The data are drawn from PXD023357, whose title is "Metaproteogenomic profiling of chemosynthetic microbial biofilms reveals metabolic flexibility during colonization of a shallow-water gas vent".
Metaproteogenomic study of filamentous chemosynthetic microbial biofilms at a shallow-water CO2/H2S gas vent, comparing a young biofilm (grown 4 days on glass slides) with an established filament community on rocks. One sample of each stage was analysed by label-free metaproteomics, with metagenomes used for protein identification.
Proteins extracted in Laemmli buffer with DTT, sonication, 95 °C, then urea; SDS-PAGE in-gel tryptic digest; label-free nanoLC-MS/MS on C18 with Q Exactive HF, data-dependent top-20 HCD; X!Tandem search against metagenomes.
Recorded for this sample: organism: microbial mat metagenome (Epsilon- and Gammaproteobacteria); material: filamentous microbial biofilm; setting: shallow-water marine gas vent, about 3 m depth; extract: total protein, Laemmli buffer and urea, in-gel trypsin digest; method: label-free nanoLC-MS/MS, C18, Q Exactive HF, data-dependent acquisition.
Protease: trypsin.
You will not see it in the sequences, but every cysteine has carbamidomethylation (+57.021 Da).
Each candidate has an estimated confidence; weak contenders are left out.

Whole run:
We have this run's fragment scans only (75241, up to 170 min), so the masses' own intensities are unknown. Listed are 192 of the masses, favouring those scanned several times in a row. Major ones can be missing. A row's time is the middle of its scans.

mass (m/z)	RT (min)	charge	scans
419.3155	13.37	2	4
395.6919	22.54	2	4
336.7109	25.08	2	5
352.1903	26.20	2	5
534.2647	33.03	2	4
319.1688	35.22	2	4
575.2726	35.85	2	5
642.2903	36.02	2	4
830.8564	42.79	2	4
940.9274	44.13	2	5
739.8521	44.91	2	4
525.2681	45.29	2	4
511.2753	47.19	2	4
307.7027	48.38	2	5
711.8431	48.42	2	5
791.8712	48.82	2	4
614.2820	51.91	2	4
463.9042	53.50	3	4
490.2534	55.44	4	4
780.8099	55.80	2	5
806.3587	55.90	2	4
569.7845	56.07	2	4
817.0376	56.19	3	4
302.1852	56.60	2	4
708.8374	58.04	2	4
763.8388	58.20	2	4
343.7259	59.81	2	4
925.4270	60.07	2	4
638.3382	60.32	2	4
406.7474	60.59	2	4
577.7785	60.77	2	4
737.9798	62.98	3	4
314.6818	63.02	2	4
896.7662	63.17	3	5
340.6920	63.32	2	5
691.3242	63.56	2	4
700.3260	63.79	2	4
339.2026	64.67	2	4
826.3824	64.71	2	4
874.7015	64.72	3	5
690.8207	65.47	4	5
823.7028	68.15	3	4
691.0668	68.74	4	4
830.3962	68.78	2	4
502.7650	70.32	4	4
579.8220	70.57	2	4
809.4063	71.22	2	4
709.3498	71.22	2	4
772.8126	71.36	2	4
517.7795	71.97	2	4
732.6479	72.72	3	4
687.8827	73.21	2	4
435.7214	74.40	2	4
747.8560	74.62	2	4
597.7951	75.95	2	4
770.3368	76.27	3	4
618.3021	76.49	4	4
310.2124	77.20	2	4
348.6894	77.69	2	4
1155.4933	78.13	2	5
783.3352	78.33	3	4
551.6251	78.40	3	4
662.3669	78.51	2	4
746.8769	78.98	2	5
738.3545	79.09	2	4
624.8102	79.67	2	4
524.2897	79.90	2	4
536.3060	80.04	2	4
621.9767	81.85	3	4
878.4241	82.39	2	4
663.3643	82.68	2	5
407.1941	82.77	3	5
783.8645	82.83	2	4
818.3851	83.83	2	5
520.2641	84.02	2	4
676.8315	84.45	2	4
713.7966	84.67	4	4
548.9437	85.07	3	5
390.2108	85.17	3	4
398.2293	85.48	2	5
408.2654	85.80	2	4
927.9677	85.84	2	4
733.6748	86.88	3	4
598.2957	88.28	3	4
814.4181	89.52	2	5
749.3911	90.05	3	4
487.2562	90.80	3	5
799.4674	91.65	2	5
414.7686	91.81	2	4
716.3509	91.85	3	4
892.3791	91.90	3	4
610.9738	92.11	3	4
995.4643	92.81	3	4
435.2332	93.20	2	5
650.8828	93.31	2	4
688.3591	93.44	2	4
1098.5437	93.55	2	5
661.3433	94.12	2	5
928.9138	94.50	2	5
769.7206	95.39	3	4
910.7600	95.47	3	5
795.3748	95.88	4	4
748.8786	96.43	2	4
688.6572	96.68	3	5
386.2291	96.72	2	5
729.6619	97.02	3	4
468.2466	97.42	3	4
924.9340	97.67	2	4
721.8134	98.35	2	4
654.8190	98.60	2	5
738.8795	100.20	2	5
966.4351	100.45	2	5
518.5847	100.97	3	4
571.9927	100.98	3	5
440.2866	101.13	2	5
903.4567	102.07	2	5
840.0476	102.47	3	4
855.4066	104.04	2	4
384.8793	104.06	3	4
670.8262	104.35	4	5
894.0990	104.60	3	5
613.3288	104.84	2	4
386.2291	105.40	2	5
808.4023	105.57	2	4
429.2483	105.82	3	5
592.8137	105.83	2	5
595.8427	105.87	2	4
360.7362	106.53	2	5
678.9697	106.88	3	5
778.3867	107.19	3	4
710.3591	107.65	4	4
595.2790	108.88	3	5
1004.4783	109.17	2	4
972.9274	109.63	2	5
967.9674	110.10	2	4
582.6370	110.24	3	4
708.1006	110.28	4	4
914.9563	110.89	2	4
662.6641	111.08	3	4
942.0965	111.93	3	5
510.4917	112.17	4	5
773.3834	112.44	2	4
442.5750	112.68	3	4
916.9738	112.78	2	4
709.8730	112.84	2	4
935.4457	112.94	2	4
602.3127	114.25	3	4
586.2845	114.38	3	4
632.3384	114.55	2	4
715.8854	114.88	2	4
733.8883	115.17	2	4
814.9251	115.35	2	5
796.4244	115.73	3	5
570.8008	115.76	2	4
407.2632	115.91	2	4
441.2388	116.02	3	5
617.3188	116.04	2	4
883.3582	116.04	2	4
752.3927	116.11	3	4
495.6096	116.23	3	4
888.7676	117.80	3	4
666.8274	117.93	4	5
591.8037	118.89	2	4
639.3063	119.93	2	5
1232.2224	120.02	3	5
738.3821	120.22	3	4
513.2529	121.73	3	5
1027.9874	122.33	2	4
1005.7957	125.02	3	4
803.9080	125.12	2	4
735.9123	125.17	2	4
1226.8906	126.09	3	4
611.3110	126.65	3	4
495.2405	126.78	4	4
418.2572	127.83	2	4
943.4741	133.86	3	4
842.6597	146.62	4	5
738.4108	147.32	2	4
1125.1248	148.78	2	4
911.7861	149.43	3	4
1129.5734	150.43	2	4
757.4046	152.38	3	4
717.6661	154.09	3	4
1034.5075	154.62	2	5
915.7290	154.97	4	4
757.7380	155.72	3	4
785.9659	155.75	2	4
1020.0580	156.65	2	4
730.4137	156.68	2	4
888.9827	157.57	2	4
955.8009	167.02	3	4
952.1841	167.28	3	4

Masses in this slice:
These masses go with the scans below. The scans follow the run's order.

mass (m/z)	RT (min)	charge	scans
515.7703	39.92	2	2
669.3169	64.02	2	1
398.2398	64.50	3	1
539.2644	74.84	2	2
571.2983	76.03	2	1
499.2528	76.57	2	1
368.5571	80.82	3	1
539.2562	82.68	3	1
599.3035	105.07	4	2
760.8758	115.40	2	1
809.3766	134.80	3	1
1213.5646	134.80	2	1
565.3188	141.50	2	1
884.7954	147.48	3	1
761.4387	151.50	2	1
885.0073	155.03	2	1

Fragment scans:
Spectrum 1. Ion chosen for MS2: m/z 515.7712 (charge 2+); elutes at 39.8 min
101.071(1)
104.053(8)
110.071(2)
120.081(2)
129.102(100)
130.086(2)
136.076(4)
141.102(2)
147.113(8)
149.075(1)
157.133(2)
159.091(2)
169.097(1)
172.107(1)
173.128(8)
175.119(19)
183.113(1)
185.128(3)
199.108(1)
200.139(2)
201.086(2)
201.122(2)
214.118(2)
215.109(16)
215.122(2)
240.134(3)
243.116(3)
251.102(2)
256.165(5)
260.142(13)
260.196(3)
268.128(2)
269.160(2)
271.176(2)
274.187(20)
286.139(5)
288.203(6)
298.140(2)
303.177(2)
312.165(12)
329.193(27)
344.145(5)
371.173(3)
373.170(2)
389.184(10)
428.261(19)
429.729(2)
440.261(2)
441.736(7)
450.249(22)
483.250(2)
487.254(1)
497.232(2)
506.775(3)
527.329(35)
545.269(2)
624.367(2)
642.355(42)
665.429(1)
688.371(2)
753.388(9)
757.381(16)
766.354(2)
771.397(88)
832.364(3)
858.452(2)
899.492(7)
Assignments: 104.05 is immonium M | 175.12 is y(1)+ | 243.12 is b(2)-NH3+ | 260.14 is b(2)+ | 312.17 is y(3)-NH3+ | 329.19 is y(3)+ | 344.15 is int. EDV | 371.17 is b(3)-H2O+ | 373.17 is int. KED | 389.18 is b(3)+ | 428.26 is y(4)+ | 441.74 is y(8)-NH3++ | 450.25 is y(8)++ | 527.33 is y(5)+ | 642.36 is y(6)+ | 753.39 is y(7)-H2O+ | 771.40 is y(7)+ | 899.49 is y(8)+
Best hit: MKEDVVPGR, secure, 99%

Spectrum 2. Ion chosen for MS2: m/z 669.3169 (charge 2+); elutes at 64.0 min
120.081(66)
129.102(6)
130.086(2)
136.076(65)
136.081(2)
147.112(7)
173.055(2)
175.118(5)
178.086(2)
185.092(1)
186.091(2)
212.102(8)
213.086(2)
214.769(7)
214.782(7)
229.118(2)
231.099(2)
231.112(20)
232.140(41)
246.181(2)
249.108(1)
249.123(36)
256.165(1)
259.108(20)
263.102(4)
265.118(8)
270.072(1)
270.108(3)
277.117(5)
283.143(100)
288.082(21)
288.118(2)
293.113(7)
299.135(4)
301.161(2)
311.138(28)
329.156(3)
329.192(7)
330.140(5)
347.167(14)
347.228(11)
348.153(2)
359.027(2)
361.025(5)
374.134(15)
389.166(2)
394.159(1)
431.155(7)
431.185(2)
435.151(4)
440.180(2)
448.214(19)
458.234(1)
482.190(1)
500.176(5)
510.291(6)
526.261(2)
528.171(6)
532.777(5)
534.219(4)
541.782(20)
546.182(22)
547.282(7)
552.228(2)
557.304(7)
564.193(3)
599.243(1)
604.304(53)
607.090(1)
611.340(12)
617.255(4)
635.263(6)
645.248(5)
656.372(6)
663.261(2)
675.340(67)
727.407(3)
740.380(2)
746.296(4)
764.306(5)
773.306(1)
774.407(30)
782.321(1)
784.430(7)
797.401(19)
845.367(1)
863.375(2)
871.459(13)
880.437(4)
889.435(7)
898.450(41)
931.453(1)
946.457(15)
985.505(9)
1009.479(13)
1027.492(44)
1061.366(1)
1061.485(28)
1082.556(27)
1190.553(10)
Assignments: 120.08 is immonium F | 129.10 is y(1)-H2O+ | 130.09 is y(1)-NH3+ | 136.08 is immonium Y | 147.11 is y(1)+ | 246.18 is y(2)+ | 270.11 is int. ETG-H2O | 283.14 is a(2)+ | 288.12 is int. ETG | 311.14 is b(2)+ | 347.23 is y(3)+ | 389.17 is int. TGET | 394.16 is int. YET | 440.18 is b(3)+ | 510.29 is y(4)+ | 611.34 is y(5)+ | 740.38 is y(6)+ | 797.40 is y(7)+ | 880.44 is y(8)-H2O+ | 898.45 is y(8)+ | 1009.48 is y(9)-H2O+ | 1027.49 is y(9)+ | 1190.55 is y(10)+
Best hit: FYETGETYTVK, secure, 99%

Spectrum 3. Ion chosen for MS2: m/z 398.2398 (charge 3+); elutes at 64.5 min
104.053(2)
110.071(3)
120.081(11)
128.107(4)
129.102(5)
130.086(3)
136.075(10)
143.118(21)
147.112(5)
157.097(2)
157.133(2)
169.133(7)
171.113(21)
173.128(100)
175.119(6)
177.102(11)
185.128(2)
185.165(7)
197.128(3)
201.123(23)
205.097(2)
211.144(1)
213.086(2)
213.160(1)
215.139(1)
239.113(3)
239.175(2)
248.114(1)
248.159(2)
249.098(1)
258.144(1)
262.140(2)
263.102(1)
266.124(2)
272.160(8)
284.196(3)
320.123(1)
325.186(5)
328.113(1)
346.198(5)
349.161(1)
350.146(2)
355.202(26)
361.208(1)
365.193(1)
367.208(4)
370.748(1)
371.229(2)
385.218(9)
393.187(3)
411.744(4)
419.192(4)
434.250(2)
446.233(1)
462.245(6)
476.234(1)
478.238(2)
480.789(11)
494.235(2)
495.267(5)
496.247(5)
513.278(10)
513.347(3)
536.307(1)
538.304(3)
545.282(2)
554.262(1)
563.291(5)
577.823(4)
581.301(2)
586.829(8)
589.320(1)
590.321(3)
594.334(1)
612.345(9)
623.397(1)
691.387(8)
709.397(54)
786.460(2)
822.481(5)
Assignments: 143.12 is a(2)+ | 171.11 is b(2)+ | 175.12 is y(1)+ | 258.14 is b(3)+ | 355.20 is b(4)+ | 594.33 is b(7)-H2O+ | 612.35 is b(7)+ | 691.39 is b(8)-H2O+ | 709.40 is b(8)+ | 822.48 is b(9)+
Best hit: LGSPAVSPLPVR, favoured, 80%; something unlisted, outside chance, 20%

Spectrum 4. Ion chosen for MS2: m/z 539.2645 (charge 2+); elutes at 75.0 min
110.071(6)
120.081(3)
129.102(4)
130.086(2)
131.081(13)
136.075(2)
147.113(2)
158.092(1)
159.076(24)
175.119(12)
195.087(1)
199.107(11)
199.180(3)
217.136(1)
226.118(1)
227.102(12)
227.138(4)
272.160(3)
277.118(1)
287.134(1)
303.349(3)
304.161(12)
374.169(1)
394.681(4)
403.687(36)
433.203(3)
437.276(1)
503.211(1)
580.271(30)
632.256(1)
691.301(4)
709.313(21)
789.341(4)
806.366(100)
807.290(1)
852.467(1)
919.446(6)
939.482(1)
Assignments: none made
Best hit: none found

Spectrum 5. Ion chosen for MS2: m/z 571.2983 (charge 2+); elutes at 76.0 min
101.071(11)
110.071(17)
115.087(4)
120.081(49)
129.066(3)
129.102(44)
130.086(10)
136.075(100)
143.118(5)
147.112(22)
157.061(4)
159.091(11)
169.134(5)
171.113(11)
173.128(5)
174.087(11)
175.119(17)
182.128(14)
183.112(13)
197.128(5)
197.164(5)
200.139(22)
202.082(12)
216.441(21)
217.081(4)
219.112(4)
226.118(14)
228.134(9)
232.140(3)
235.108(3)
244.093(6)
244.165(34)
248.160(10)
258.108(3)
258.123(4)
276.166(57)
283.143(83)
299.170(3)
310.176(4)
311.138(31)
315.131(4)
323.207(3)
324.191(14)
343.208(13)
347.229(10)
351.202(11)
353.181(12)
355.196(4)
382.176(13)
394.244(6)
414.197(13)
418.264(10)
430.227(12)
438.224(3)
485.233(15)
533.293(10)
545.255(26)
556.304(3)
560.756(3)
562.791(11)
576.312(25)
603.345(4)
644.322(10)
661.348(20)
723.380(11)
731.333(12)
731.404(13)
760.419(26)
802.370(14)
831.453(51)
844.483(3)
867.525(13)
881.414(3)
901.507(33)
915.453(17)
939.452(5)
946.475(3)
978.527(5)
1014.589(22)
Assignments: 101.07 is immonium Q | 120.08 is immonium F | 129.10 is y(1)-H2O+ | 130.09 is y(1)-NH3+ | 136.08 is immonium Y | 147.11 is y(1)+ | 248.16 is y(2)+ | 283.14 is a(2)+ | 299.17 is int. AVQ | 311.14 is b(2)+ | 315.13 is int. QDA | 347.23 is y(3)+ | 382.18 is b(3)+ | 414.20 is int. AVQD | 418.26 is y(4)+ | 533.29 is y(5)+ | 562.79 is parent-NH3++ | 644.32 is y(6)-NH3+ | 661.35 is y(6)+ | 760.42 is y(7)+ | 831.45 is y(8)+ | 978.53 is y(9)+
Best hit: YFAVQDAVTK, secure, 99%

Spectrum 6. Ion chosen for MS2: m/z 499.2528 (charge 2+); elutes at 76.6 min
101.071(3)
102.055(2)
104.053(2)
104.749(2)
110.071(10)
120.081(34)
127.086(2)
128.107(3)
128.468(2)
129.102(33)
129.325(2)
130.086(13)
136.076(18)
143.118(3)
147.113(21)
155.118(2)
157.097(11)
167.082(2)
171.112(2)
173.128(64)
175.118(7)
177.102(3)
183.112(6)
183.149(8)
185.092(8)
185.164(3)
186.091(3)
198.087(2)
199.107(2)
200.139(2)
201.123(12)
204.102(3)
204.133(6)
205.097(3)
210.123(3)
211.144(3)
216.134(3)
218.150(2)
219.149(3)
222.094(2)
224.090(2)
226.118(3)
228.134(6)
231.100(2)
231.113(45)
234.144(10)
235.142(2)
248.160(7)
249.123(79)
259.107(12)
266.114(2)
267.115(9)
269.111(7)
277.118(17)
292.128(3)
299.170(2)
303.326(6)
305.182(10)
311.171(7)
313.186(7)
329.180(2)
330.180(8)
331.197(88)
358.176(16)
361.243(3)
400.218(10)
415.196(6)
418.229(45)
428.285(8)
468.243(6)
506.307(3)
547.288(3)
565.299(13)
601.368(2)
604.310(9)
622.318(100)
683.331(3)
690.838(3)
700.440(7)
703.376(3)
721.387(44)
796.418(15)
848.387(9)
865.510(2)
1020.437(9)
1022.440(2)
Assignments: 102.06 is a(1)+ | 120.08 is immonium F | 129.10 is y(1)-H2O+ | 130.09 is y(1)-NH3+ | 147.11 is y(1)+ | 157.10 is int. VG | 167.08 is int. SP-H2O | 177.10 is int. GF-CO | 185.09 is int. SP | 205.10 is int. GF | 216.13 is y(2)-H2O+ | 234.14 is y(2)+ | 249.12 is a(2)+ | 259.11 is b(2)-H2O+ | 277.12 is b(2)+ | 292.13 is int. GFS | 313.19 is y(3)-H2O+ | 331.20 is y(3)+ | 358.18 is b(3)-H2O+ | 400.22 is y(4)-H2O+ | 415.20 is b(4)-H2O+ | 418.23 is y(4)+ | 547.29 is y(5)-H2O+ | 565.30 is y(5)+ | 604.31 is y(6)-H2O+ | 622.32 is y(6)+ | 703.38 is y(7)-H2O+ | 721.39 is y(7)+
Best hit: EFVGFSPSK, secure, 99%

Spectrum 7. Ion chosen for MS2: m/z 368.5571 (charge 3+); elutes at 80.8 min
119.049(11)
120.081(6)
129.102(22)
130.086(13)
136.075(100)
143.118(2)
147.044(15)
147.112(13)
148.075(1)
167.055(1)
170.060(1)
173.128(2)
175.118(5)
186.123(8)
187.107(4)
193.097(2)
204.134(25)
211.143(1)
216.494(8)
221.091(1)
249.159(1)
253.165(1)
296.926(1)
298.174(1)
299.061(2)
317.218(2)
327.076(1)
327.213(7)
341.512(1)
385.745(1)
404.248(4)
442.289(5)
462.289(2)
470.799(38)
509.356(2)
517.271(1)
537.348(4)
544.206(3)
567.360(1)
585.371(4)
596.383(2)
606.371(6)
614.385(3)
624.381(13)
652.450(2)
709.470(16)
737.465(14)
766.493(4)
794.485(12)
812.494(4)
Assignments: 129.10 is y(1)-H2O+ | 130.09 is y(1)-NH3+ | 136.08 is immonium Y | 147.11 is y(1)+ | 186.12 is y(2)-H2O+ | 187.11 is y(2)-NH3+ | 193.10 is a(2)+ | 204.13 is y(2)+ | 211.14 is int. PL | 221.09 is b(2)+ | 298.17 is int. PLS | 317.22 is y(3)+ | 327.21 is int. GIR | 385.75 is y(7)++ | 404.25 is y(4)+ | 442.29 is y(8)++ | 462.29 is y(9)-NH3++ | 470.80 is y(9)++ | 614.39 is y(6)+
Best hit: YGIRPLSLGK, secure, 99%

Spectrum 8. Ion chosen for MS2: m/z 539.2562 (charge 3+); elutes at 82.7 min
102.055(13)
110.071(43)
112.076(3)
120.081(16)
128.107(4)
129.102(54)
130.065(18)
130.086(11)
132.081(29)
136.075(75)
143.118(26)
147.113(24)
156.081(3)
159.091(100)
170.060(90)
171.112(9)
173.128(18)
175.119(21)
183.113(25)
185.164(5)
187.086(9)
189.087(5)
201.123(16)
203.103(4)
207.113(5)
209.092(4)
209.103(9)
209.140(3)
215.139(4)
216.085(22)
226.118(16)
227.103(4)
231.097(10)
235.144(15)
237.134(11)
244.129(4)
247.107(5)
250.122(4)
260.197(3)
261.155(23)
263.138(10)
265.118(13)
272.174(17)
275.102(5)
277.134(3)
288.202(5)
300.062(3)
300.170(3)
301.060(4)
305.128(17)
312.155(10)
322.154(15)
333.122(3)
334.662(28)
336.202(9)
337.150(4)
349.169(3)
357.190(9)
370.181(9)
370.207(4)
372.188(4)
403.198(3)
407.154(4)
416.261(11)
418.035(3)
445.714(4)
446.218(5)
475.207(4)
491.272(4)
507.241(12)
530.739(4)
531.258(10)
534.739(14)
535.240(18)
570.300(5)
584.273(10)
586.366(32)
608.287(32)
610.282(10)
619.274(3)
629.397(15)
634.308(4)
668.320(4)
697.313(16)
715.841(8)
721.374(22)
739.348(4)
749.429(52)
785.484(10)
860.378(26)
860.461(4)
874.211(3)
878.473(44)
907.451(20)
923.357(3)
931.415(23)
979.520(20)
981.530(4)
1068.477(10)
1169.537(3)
Assignments: 102.06 is immonium E | 110.07 is immonium H | 129.10 is y(1)-H2O+ | 130.09 is y(1)-NH3+ | 136.08 is immonium Y | 147.11 is y(1)+ | 159.09 is immonium W | 187.09 is y(3)-NH3++ | 244.13 is y(2)-NH3+ | 261.16 is y(2)+ | 277.13 is y(4)++ | 322.15 is a(2)+ | 336.20 is int. VVH | 372.19 is y(3)-H2O+ | 407.15 is int. YEN | 534.74 is y(9)++ | 535.24 is y(9)++ M+1 | 584.27 is y(10)++ | 610.28 is y(5)+ | 697.31 is y(6)+ | 860.38 is y(7)+ | 931.42 is y(8)+ | 1068.48 is y(9)+
Best hit: WYVVHAYSGYENK, secure, 99%

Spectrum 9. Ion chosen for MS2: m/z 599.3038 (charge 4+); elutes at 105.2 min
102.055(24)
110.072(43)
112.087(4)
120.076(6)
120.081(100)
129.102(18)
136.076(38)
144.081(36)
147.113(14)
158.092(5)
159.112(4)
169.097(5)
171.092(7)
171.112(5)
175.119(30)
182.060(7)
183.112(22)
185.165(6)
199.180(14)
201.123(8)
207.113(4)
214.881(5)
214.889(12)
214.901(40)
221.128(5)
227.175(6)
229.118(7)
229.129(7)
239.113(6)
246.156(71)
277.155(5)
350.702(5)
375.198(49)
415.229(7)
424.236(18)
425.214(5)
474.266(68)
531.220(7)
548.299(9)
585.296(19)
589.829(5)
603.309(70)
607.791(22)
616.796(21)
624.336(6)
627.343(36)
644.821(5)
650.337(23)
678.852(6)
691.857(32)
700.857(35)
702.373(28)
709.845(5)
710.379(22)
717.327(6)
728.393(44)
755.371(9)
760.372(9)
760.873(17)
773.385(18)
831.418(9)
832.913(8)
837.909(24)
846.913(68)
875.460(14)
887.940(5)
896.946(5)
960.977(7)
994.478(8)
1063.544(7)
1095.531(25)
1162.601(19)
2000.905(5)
Assignments: 102.06 is immonium E | 110.07 is immonium H | 112.09 is immonium R-NH3 | 120.08 is immonium F | 136.08 is immonium Y | 158.09 is y(1)-NH3+ | 175.12 is y(1)+ | 199.18 is a(2)+ | 201.12 is int. EV-CO | 227.18 is b(2)+ | 229.12 is int. EV | 229.13 is y(2)-NH3+ | 239.11 is int. HT | 246.16 is y(2)+ | 375.20 is y(3)+ | 425.21 is int. TSVH | 474.27 is y(4)+ | 531.22 is int. HTYE | 585.30 is y(5)-H2O+ | 603.31 is y(5)+ | 607.79 is y(10)-H2O++ | 616.80 is y(10)++ | 627.34 is b(5)+ | 650.34 is b(11)++ | 691.86 is b(12)-H2O++ | 700.86 is b(12)++ | 702.37 is y(6)+ | 709.85 is y(12)++ | 710.38 is b(6)-H2O+ | 728.39 is b(6)+ | 760.37 is y(13)++ | 773.39 is b(13)-H2O++ | 831.42 is y(7)+ | 837.91 is b(14)-H2O++ | 846.91 is b(14)++ | 875.46 is b(7)+ | 887.94 is b(15)-NH3++ | 960.98 is b(16)++ | 994.48 is y(8)+ | 1063.54 is b(9)+ | 1095.53 is y(9)+ | 1162.60 is b(10)+
Best hit: ILREDTFTSVHTYEVEVEAR, secure, 99%

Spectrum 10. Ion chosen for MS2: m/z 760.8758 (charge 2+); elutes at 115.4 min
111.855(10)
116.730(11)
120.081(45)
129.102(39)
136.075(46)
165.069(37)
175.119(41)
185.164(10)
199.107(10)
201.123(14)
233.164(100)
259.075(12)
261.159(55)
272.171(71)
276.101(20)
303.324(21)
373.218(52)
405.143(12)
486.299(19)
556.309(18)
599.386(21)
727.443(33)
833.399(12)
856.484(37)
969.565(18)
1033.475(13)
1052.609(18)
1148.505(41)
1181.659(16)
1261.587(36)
Assignments: 175.12 is y(1)+ | 259.08 is b(2)-NH3+ | 272.17 is y(2)+ | 276.10 is b(2)+ | 373.22 is y(3)+ | 405.14 is b(3)+ | 486.30 is y(4)+ | 599.39 is y(5)+ | 727.44 is y(6)+ | 856.48 is y(7)+ | 969.57 is y(8)+ | 1052.61 is y(9)-CH4SO+
Best hit: M[Oxidation]QEM[Oxidation]LEQLLTPR, secure, 99%

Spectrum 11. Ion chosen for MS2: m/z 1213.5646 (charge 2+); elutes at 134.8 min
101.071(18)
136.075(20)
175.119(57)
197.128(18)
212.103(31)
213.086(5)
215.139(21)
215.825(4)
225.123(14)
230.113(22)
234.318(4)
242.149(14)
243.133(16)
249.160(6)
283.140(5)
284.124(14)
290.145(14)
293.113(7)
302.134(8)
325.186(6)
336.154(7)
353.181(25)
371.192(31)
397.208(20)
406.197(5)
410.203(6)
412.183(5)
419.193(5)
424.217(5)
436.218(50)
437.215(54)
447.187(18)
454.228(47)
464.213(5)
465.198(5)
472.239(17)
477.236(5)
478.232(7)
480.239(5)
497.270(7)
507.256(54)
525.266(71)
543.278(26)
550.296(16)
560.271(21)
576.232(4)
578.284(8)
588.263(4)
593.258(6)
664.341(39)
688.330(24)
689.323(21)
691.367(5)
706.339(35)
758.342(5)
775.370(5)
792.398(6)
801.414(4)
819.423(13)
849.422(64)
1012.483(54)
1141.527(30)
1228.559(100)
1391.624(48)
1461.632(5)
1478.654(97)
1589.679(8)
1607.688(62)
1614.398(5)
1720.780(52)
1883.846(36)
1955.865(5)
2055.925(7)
Assignments: 101.07 is immonium Q | 136.08 is immonium Y | 175.12 is y(1)+ | 212.10 is int. QT-H2O | 215.14 is a(2)+ | 225.12 is b(2)-H2O+ | 230.11 is int. QT | 242.15 is int. IQ | 243.13 is b(2)+ | 290.15 is y(2)+ | 293.11 is int. EY | 336.15 is int. TAY | 353.18 is b(3)-H2O+ | 371.19 is b(3)+ | 406.20 is int. YLE | 437.22 is y(3)+ | 454.23 is b(4)-H2O+ | 464.21 is int. QTAY | 472.24 is b(4)+ | 477.24 is int. AYLE | 525.27 is b(5)-H2O+ | 543.28 is b(5)+ | 550.30 is y(4)+ | 664.34 is y(5)+ | 688.33 is b(6)-H2O+ | 706.34 is b(6)+ | 775.37 is y(6)-NH3+ | 792.40 is y(6)+ | 801.41 is b(7)-H2O+ | 819.42 is b(7)+ | 849.42 is y(7)+ | 1012.48 is y(8)+ | 1141.53 is y(9)+ | 1228.56 is y(10)+ | 1391.62 is y(11)+ | 1461.63 is y(12)-NH3+ | 1478.65 is y(12)+ | 1589.68 is y(13)-H2O+ | 1607.69 is y(13)+ | 1720.78 is y(14)+ | 1883.85 is y(15)+ | 2055.93 is y(17)+
Best hit: EIQTAYLESYSEYGQNIFDR, favoured, 70%; EIQTAYLESYSEYGQNLFDR, outside chance, 30%
I/L variants: identical fragment masses.

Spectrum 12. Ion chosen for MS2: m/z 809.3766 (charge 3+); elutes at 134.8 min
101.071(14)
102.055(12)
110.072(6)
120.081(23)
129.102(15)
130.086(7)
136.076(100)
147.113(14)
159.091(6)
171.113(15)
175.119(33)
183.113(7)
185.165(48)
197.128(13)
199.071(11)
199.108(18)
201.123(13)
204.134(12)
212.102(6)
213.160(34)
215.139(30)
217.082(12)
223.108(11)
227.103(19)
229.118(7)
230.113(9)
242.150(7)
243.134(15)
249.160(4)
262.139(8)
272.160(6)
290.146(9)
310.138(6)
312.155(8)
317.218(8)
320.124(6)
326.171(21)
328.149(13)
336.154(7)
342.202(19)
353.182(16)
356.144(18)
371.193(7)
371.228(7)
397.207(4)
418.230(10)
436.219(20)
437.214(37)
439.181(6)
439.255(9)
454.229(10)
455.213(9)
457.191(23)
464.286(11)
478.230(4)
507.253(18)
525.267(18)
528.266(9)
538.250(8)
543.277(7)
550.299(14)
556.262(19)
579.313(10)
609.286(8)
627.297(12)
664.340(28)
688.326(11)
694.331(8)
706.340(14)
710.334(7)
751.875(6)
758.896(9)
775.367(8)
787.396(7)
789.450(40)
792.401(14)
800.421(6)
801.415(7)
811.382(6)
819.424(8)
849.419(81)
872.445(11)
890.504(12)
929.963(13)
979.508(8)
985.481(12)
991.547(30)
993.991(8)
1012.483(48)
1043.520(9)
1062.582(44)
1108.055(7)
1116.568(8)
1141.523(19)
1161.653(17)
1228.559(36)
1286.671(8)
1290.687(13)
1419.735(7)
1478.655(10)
Assignments: 101.07 is immonium Q | 102.06 is a(1)+ | 120.08 is immonium F | 136.08 is immonium Y | 175.12 is y(1)+ | 199.07 is int. ES-H2O | 212.10 is int. QT-H2O | 215.14 is a(2)+ | 217.08 is int. ES | 230.11 is int. QT | 242.15 is int. IQ | 243.13 is b(2)+ | 290.15 is y(2)+ | 336.15 is int. TAY | 353.18 is b(3)-H2O+ | 371.19 is b(3)+ | 437.21 is y(3)+ | 454.23 is b(4)-H2O+ | 455.21 is b(4)-NH3+ | 525.27 is b(5)-H2O+ | 543.28 is b(5)+ | 550.30 is y(4)+ | 664.34 is y(5)+ | 688.33 is b(6)-H2O+ | 706.34 is b(6)+ | 775.37 is y(6)-NH3+ | 792.40 is y(6)+ | 801.42 is b(7)-H2O+ | 819.42 is b(7)+ | 849.42 is y(7)+ | 1012.48 is y(8)+ | 1141.52 is y(9)+ | 1228.56 is y(10)+ | 1478.66 is y(12)+
Best hit: EIQTAYLESYSEYGQNIFDR, favoured, 70%; EIQTAYLESYSEYGQNLFDR, outside chance, 30%
I/L variants: identical fragment masses.

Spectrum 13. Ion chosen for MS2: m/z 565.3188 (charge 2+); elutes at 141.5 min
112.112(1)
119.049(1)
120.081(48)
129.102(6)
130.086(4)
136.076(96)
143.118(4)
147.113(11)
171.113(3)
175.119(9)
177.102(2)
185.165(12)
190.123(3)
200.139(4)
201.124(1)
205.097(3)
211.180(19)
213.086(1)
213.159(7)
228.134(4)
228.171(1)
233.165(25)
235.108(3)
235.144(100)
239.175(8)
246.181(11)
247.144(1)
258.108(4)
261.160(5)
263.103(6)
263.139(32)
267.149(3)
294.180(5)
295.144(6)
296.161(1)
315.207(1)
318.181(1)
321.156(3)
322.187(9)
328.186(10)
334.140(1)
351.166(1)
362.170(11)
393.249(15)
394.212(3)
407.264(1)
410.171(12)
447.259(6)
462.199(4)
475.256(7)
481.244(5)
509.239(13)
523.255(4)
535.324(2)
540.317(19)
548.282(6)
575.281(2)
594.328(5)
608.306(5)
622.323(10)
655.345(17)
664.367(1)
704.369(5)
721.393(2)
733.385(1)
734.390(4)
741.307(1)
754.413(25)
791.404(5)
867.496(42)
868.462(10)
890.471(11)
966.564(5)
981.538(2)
Assignments: 120.08 is immonium F | 129.10 is y(1)-H2O+ | 130.09 is y(1)-NH3+ | 136.08 is immonium Y | 147.11 is y(1)+ | 185.17 is int. VL-CO | 213.16 is int. VL | 228.17 is y(2)-H2O+ | 235.11 is int. DF-CO | 235.14 is a(2)+ | 246.18 is y(2)+ | 247.14 is int. FV | 263.10 is int. DF | 263.14 is b(2)+ | 267.15 is int. FF-CO | 295.14 is int. FF | 328.19 is int. LVD | 362.17 is int. VDF | 393.25 is y(3)+ | 394.21 is int. FFV | 410.17 is int. DFF | 475.26 is int. LVDF | 509.24 is int. VDFF | 540.32 is y(4)+ | 655.35 is y(5)+ | 754.41 is y(6)+ | 867.50 is y(7)+ | 966.56 is y(8)+
Best hit: YVLVDFFVK, secure, 99%

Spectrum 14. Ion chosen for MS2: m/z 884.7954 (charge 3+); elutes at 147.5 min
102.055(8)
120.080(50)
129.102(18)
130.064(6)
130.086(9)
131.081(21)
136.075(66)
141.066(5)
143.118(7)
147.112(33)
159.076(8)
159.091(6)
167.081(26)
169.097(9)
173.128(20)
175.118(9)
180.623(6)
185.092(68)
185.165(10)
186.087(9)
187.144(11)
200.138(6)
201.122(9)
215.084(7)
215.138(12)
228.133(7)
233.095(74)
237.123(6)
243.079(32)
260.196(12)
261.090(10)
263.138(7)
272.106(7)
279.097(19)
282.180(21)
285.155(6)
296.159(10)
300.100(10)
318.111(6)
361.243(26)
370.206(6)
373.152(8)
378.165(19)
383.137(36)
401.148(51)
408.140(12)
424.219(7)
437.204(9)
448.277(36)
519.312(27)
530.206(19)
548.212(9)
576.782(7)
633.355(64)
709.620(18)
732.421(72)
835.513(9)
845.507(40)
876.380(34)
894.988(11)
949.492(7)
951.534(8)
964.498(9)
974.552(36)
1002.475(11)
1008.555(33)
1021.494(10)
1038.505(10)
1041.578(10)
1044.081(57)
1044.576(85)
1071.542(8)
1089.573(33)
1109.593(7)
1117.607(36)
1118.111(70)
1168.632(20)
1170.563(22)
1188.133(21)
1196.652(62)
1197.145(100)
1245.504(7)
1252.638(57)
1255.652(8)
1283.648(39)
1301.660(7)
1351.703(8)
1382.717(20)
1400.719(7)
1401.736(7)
Assignments: 102.06 is a(1)+ | 120.08 is immonium F | 129.10 is y(1)-H2O+ | 130.09 is y(1)-NH3+ | 131.08 is int. GT-CO | 136.08 is immonium Y | 141.07 is int. GT-H2O | 147.11 is y(1)+ | 159.08 is int. GT | 169.10 is int. PA | 186.09 is int. AN | 187.14 is int. TL-CO | 200.14 is int. NL-CO | 215.14 is int. TL | 228.13 is int. NL | 233.10 is a(2)+ | 243.08 is b(2)-H2O+ | 260.20 is y(2)+ | 261.09 is b(2)+ | 263.14 is int. VY | 279.10 is int. YD | 282.18 is int. PAI | 285.16 is int. VNA | 300.10 is b(3)-H2O+ | 318.11 is b(3)+ | 361.24 is y(3)+ | 378.17 is int. VYD | 401.15 is b(4)-H2O+ | 408.14 is int. YDE | 448.28 is y(4)+ | 519.31 is y(5)+ | 548.21 is b(5)-H2O+ | 633.36 is y(6)+ | 732.42 is y(7)+ | 845.51 is y(8)+ | 894.99 is y(16)++ | 951.53 is y(17)++ | 974.55 is y(9)+ | 1002.48 is b(9)-H2O+ | 1008.56 is y(18)++ | 1044.08 is y(19)++ | 1044.58 is y(19)++ M+1 | 1089.57 is y(10)+ | 1117.61 is y(20)++ | 1118.11 is y(20)++ M+1 | 1170.56 is b(11)-H2O+ | 1188.13 is y(22)-NH3++ | 1196.65 is y(22)++ | 1197.15 is y(22)++ M+1 | 1252.64 is y(11)+ | 1283.65 is b(12)-H2O+ | 1301.66 is b(12)+ | 1351.70 is y(12)+ | 1382.72 is b(13)-H2O+ | 1400.72 is b(13)+
Best hit: EMGTFANLRPAIVYDELVNASTLK, secure, 99%

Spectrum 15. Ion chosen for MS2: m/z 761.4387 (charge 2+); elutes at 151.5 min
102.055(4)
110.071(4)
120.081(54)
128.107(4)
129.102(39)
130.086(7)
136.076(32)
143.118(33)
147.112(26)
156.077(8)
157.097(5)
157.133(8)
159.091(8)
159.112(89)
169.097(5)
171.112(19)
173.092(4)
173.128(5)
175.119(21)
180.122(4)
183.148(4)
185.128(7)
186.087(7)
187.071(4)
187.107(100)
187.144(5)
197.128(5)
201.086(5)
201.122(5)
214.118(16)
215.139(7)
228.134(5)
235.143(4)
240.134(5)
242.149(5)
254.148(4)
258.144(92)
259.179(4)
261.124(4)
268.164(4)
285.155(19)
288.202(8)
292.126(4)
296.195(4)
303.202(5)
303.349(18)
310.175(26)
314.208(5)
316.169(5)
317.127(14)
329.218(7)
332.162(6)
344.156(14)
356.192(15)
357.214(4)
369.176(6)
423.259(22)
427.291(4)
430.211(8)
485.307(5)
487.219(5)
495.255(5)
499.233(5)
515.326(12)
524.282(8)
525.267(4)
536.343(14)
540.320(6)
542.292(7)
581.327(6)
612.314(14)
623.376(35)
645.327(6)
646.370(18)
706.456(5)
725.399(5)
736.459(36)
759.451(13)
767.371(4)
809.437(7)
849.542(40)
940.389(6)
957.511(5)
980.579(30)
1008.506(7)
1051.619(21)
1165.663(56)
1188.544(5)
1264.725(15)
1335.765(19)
Assignments: 129.10 is y(1)-H2O+ | 130.09 is y(1)-NH3+ | 136.08 is immonium Y | 143.12 is int. GI-CO | 147.11 is y(1)+ | 157.10 is int. VG | 159.11 is a(2)+ | 169.10 is b(2)-H2O+ | 171.11 is int. GI | 173.13 is int. LS-CO | 186.09 is int. NA | 187.11 is b(2)+ | 201.12 is int. LS | 228.13 is int. IN | 285.16 is int. GIN | 296.20 is int. ILS-H2O | 310.18 is y(2)+ | 314.21 is int. ILS | 316.17 is int. AMI | 317.13 is int. NAM | 329.22 is a(4)+ | 356.19 is int. GINA | 357.21 is b(4)+ | 423.26 is y(3)+ | 427.29 is int. ILSL | 430.21 is int. INAM | 524.28 is b(6)-H2O+ | 525.27 is b(6)-NH3+ | 536.34 is y(4)+ | 542.29 is b(6)+ | 623.38 is y(5)+ | 736.46 is y(6)+ | 849.54 is y(7)+ | 980.58 is y(8)+ | 1051.62 is y(9)+ | 1165.66 is y(10)+ | 1335.77 is y(12)+
Best hit: SVGINAMILSLLYK, secure, 99%

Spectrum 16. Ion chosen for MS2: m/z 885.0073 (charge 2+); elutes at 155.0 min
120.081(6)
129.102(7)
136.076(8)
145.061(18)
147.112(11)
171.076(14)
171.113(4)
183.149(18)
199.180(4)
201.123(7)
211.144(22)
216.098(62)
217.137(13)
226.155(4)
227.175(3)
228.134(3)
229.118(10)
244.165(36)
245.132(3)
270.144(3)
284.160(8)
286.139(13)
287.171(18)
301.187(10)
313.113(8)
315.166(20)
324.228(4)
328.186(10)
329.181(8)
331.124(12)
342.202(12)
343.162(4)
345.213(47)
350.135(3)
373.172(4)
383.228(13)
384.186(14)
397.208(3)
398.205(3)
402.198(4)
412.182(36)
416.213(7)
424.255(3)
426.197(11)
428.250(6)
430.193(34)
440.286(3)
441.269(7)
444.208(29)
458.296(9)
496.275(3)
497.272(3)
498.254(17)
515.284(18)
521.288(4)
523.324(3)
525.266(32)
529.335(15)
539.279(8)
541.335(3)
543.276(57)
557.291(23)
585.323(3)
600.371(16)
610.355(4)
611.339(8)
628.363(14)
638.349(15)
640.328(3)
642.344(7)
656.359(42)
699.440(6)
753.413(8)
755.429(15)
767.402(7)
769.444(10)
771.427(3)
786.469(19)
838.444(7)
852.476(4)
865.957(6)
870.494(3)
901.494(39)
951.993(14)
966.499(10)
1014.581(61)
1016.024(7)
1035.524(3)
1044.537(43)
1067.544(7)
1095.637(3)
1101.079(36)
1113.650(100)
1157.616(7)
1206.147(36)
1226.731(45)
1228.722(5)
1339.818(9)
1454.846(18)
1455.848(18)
Assignments: 129.10 is y(1)-H2O+ | 145.06 is b(2)+ | 147.11 is y(1)+ | 171.11 is int. AV | 199.18 is int. LI-CO | 201.12 is int. DL-CO | 216.10 is b(3)+ | 226.16 is y(2)-H2O+ | 227.18 is int. LI | 228.13 is int. GAV | 229.12 is int. DL | 244.17 is y(2)+ | 286.14 is int. AVD | 287.17 is a(4)+ | 315.17 is b(4)+ | 328.19 is y(3)-NH3+ | 329.18 is int. SVAA | 342.20 is int. DLI | 343.16 is int. GAVD | 345.21 is y(3)+ | 373.17 is int. DSVA | 383.23 is int. ALTP | 402.20 is a(5)+ | 412.18 is b(5)-H2O+ | 430.19 is b(5)+ | 440.29 is y(4)-H2O+ | 441.27 is y(4)-NH3+ | 458.30 is y(4)+ | 515.28 is a(6)+ | 525.27 is b(6)-H2O+ | 529.34 is y(5)+ | 543.28 is b(6)+ | 600.37 is y(6)+ | 628.36 is a(7)+ | 638.35 is b(7)-H2O+ | 656.36 is b(7)+ | 699.44 is y(7)+ | 755.43 is b(8)+ | 769.44 is y(8)-NH3+ | 786.47 is y(8)+ | 901.49 is y(9)+ | 1014.58 is y(10)+ | 1095.64 is y(11)-H2O+ | 1113.65 is y(11)+ | 1226.73 is y(12)+ | 1339.82 is y(13)+ | 1454.85 is y(14)+ | 1455.85 is y(14)+ M+1
Best hit: SGAVDLIVIDSVAALTPK, secure, 99%

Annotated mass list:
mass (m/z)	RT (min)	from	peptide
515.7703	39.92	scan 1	MKEDVVPGR
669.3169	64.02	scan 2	FYETGETYTVK
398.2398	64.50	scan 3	LGSPAVSPLPVR (uncertain)
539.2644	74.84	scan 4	no label
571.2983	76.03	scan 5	YFAVQDAVTK
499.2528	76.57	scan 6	EFVGFSPSK
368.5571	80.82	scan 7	YGIRPLSLGK
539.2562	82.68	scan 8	WYVVHAYSGYENK
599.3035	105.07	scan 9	ILREDTFTSVHTYEVEVEAR
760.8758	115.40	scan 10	M[Oxidation]QEM[Oxidation]LEQLLTPR
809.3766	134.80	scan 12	EIQTAYLESYSEYGQNIFDR (I or L uncertain)
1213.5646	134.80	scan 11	EIQTAYLESYSEYGQNIFDR (I or L uncertain)
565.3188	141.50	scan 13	YVLVDFFVK
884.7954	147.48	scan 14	EMGTFANLRPAIVYDELVNASTLK
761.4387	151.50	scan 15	SVGINAMILSLLYK
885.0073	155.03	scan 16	SGAVDLIVIDSVAALTPK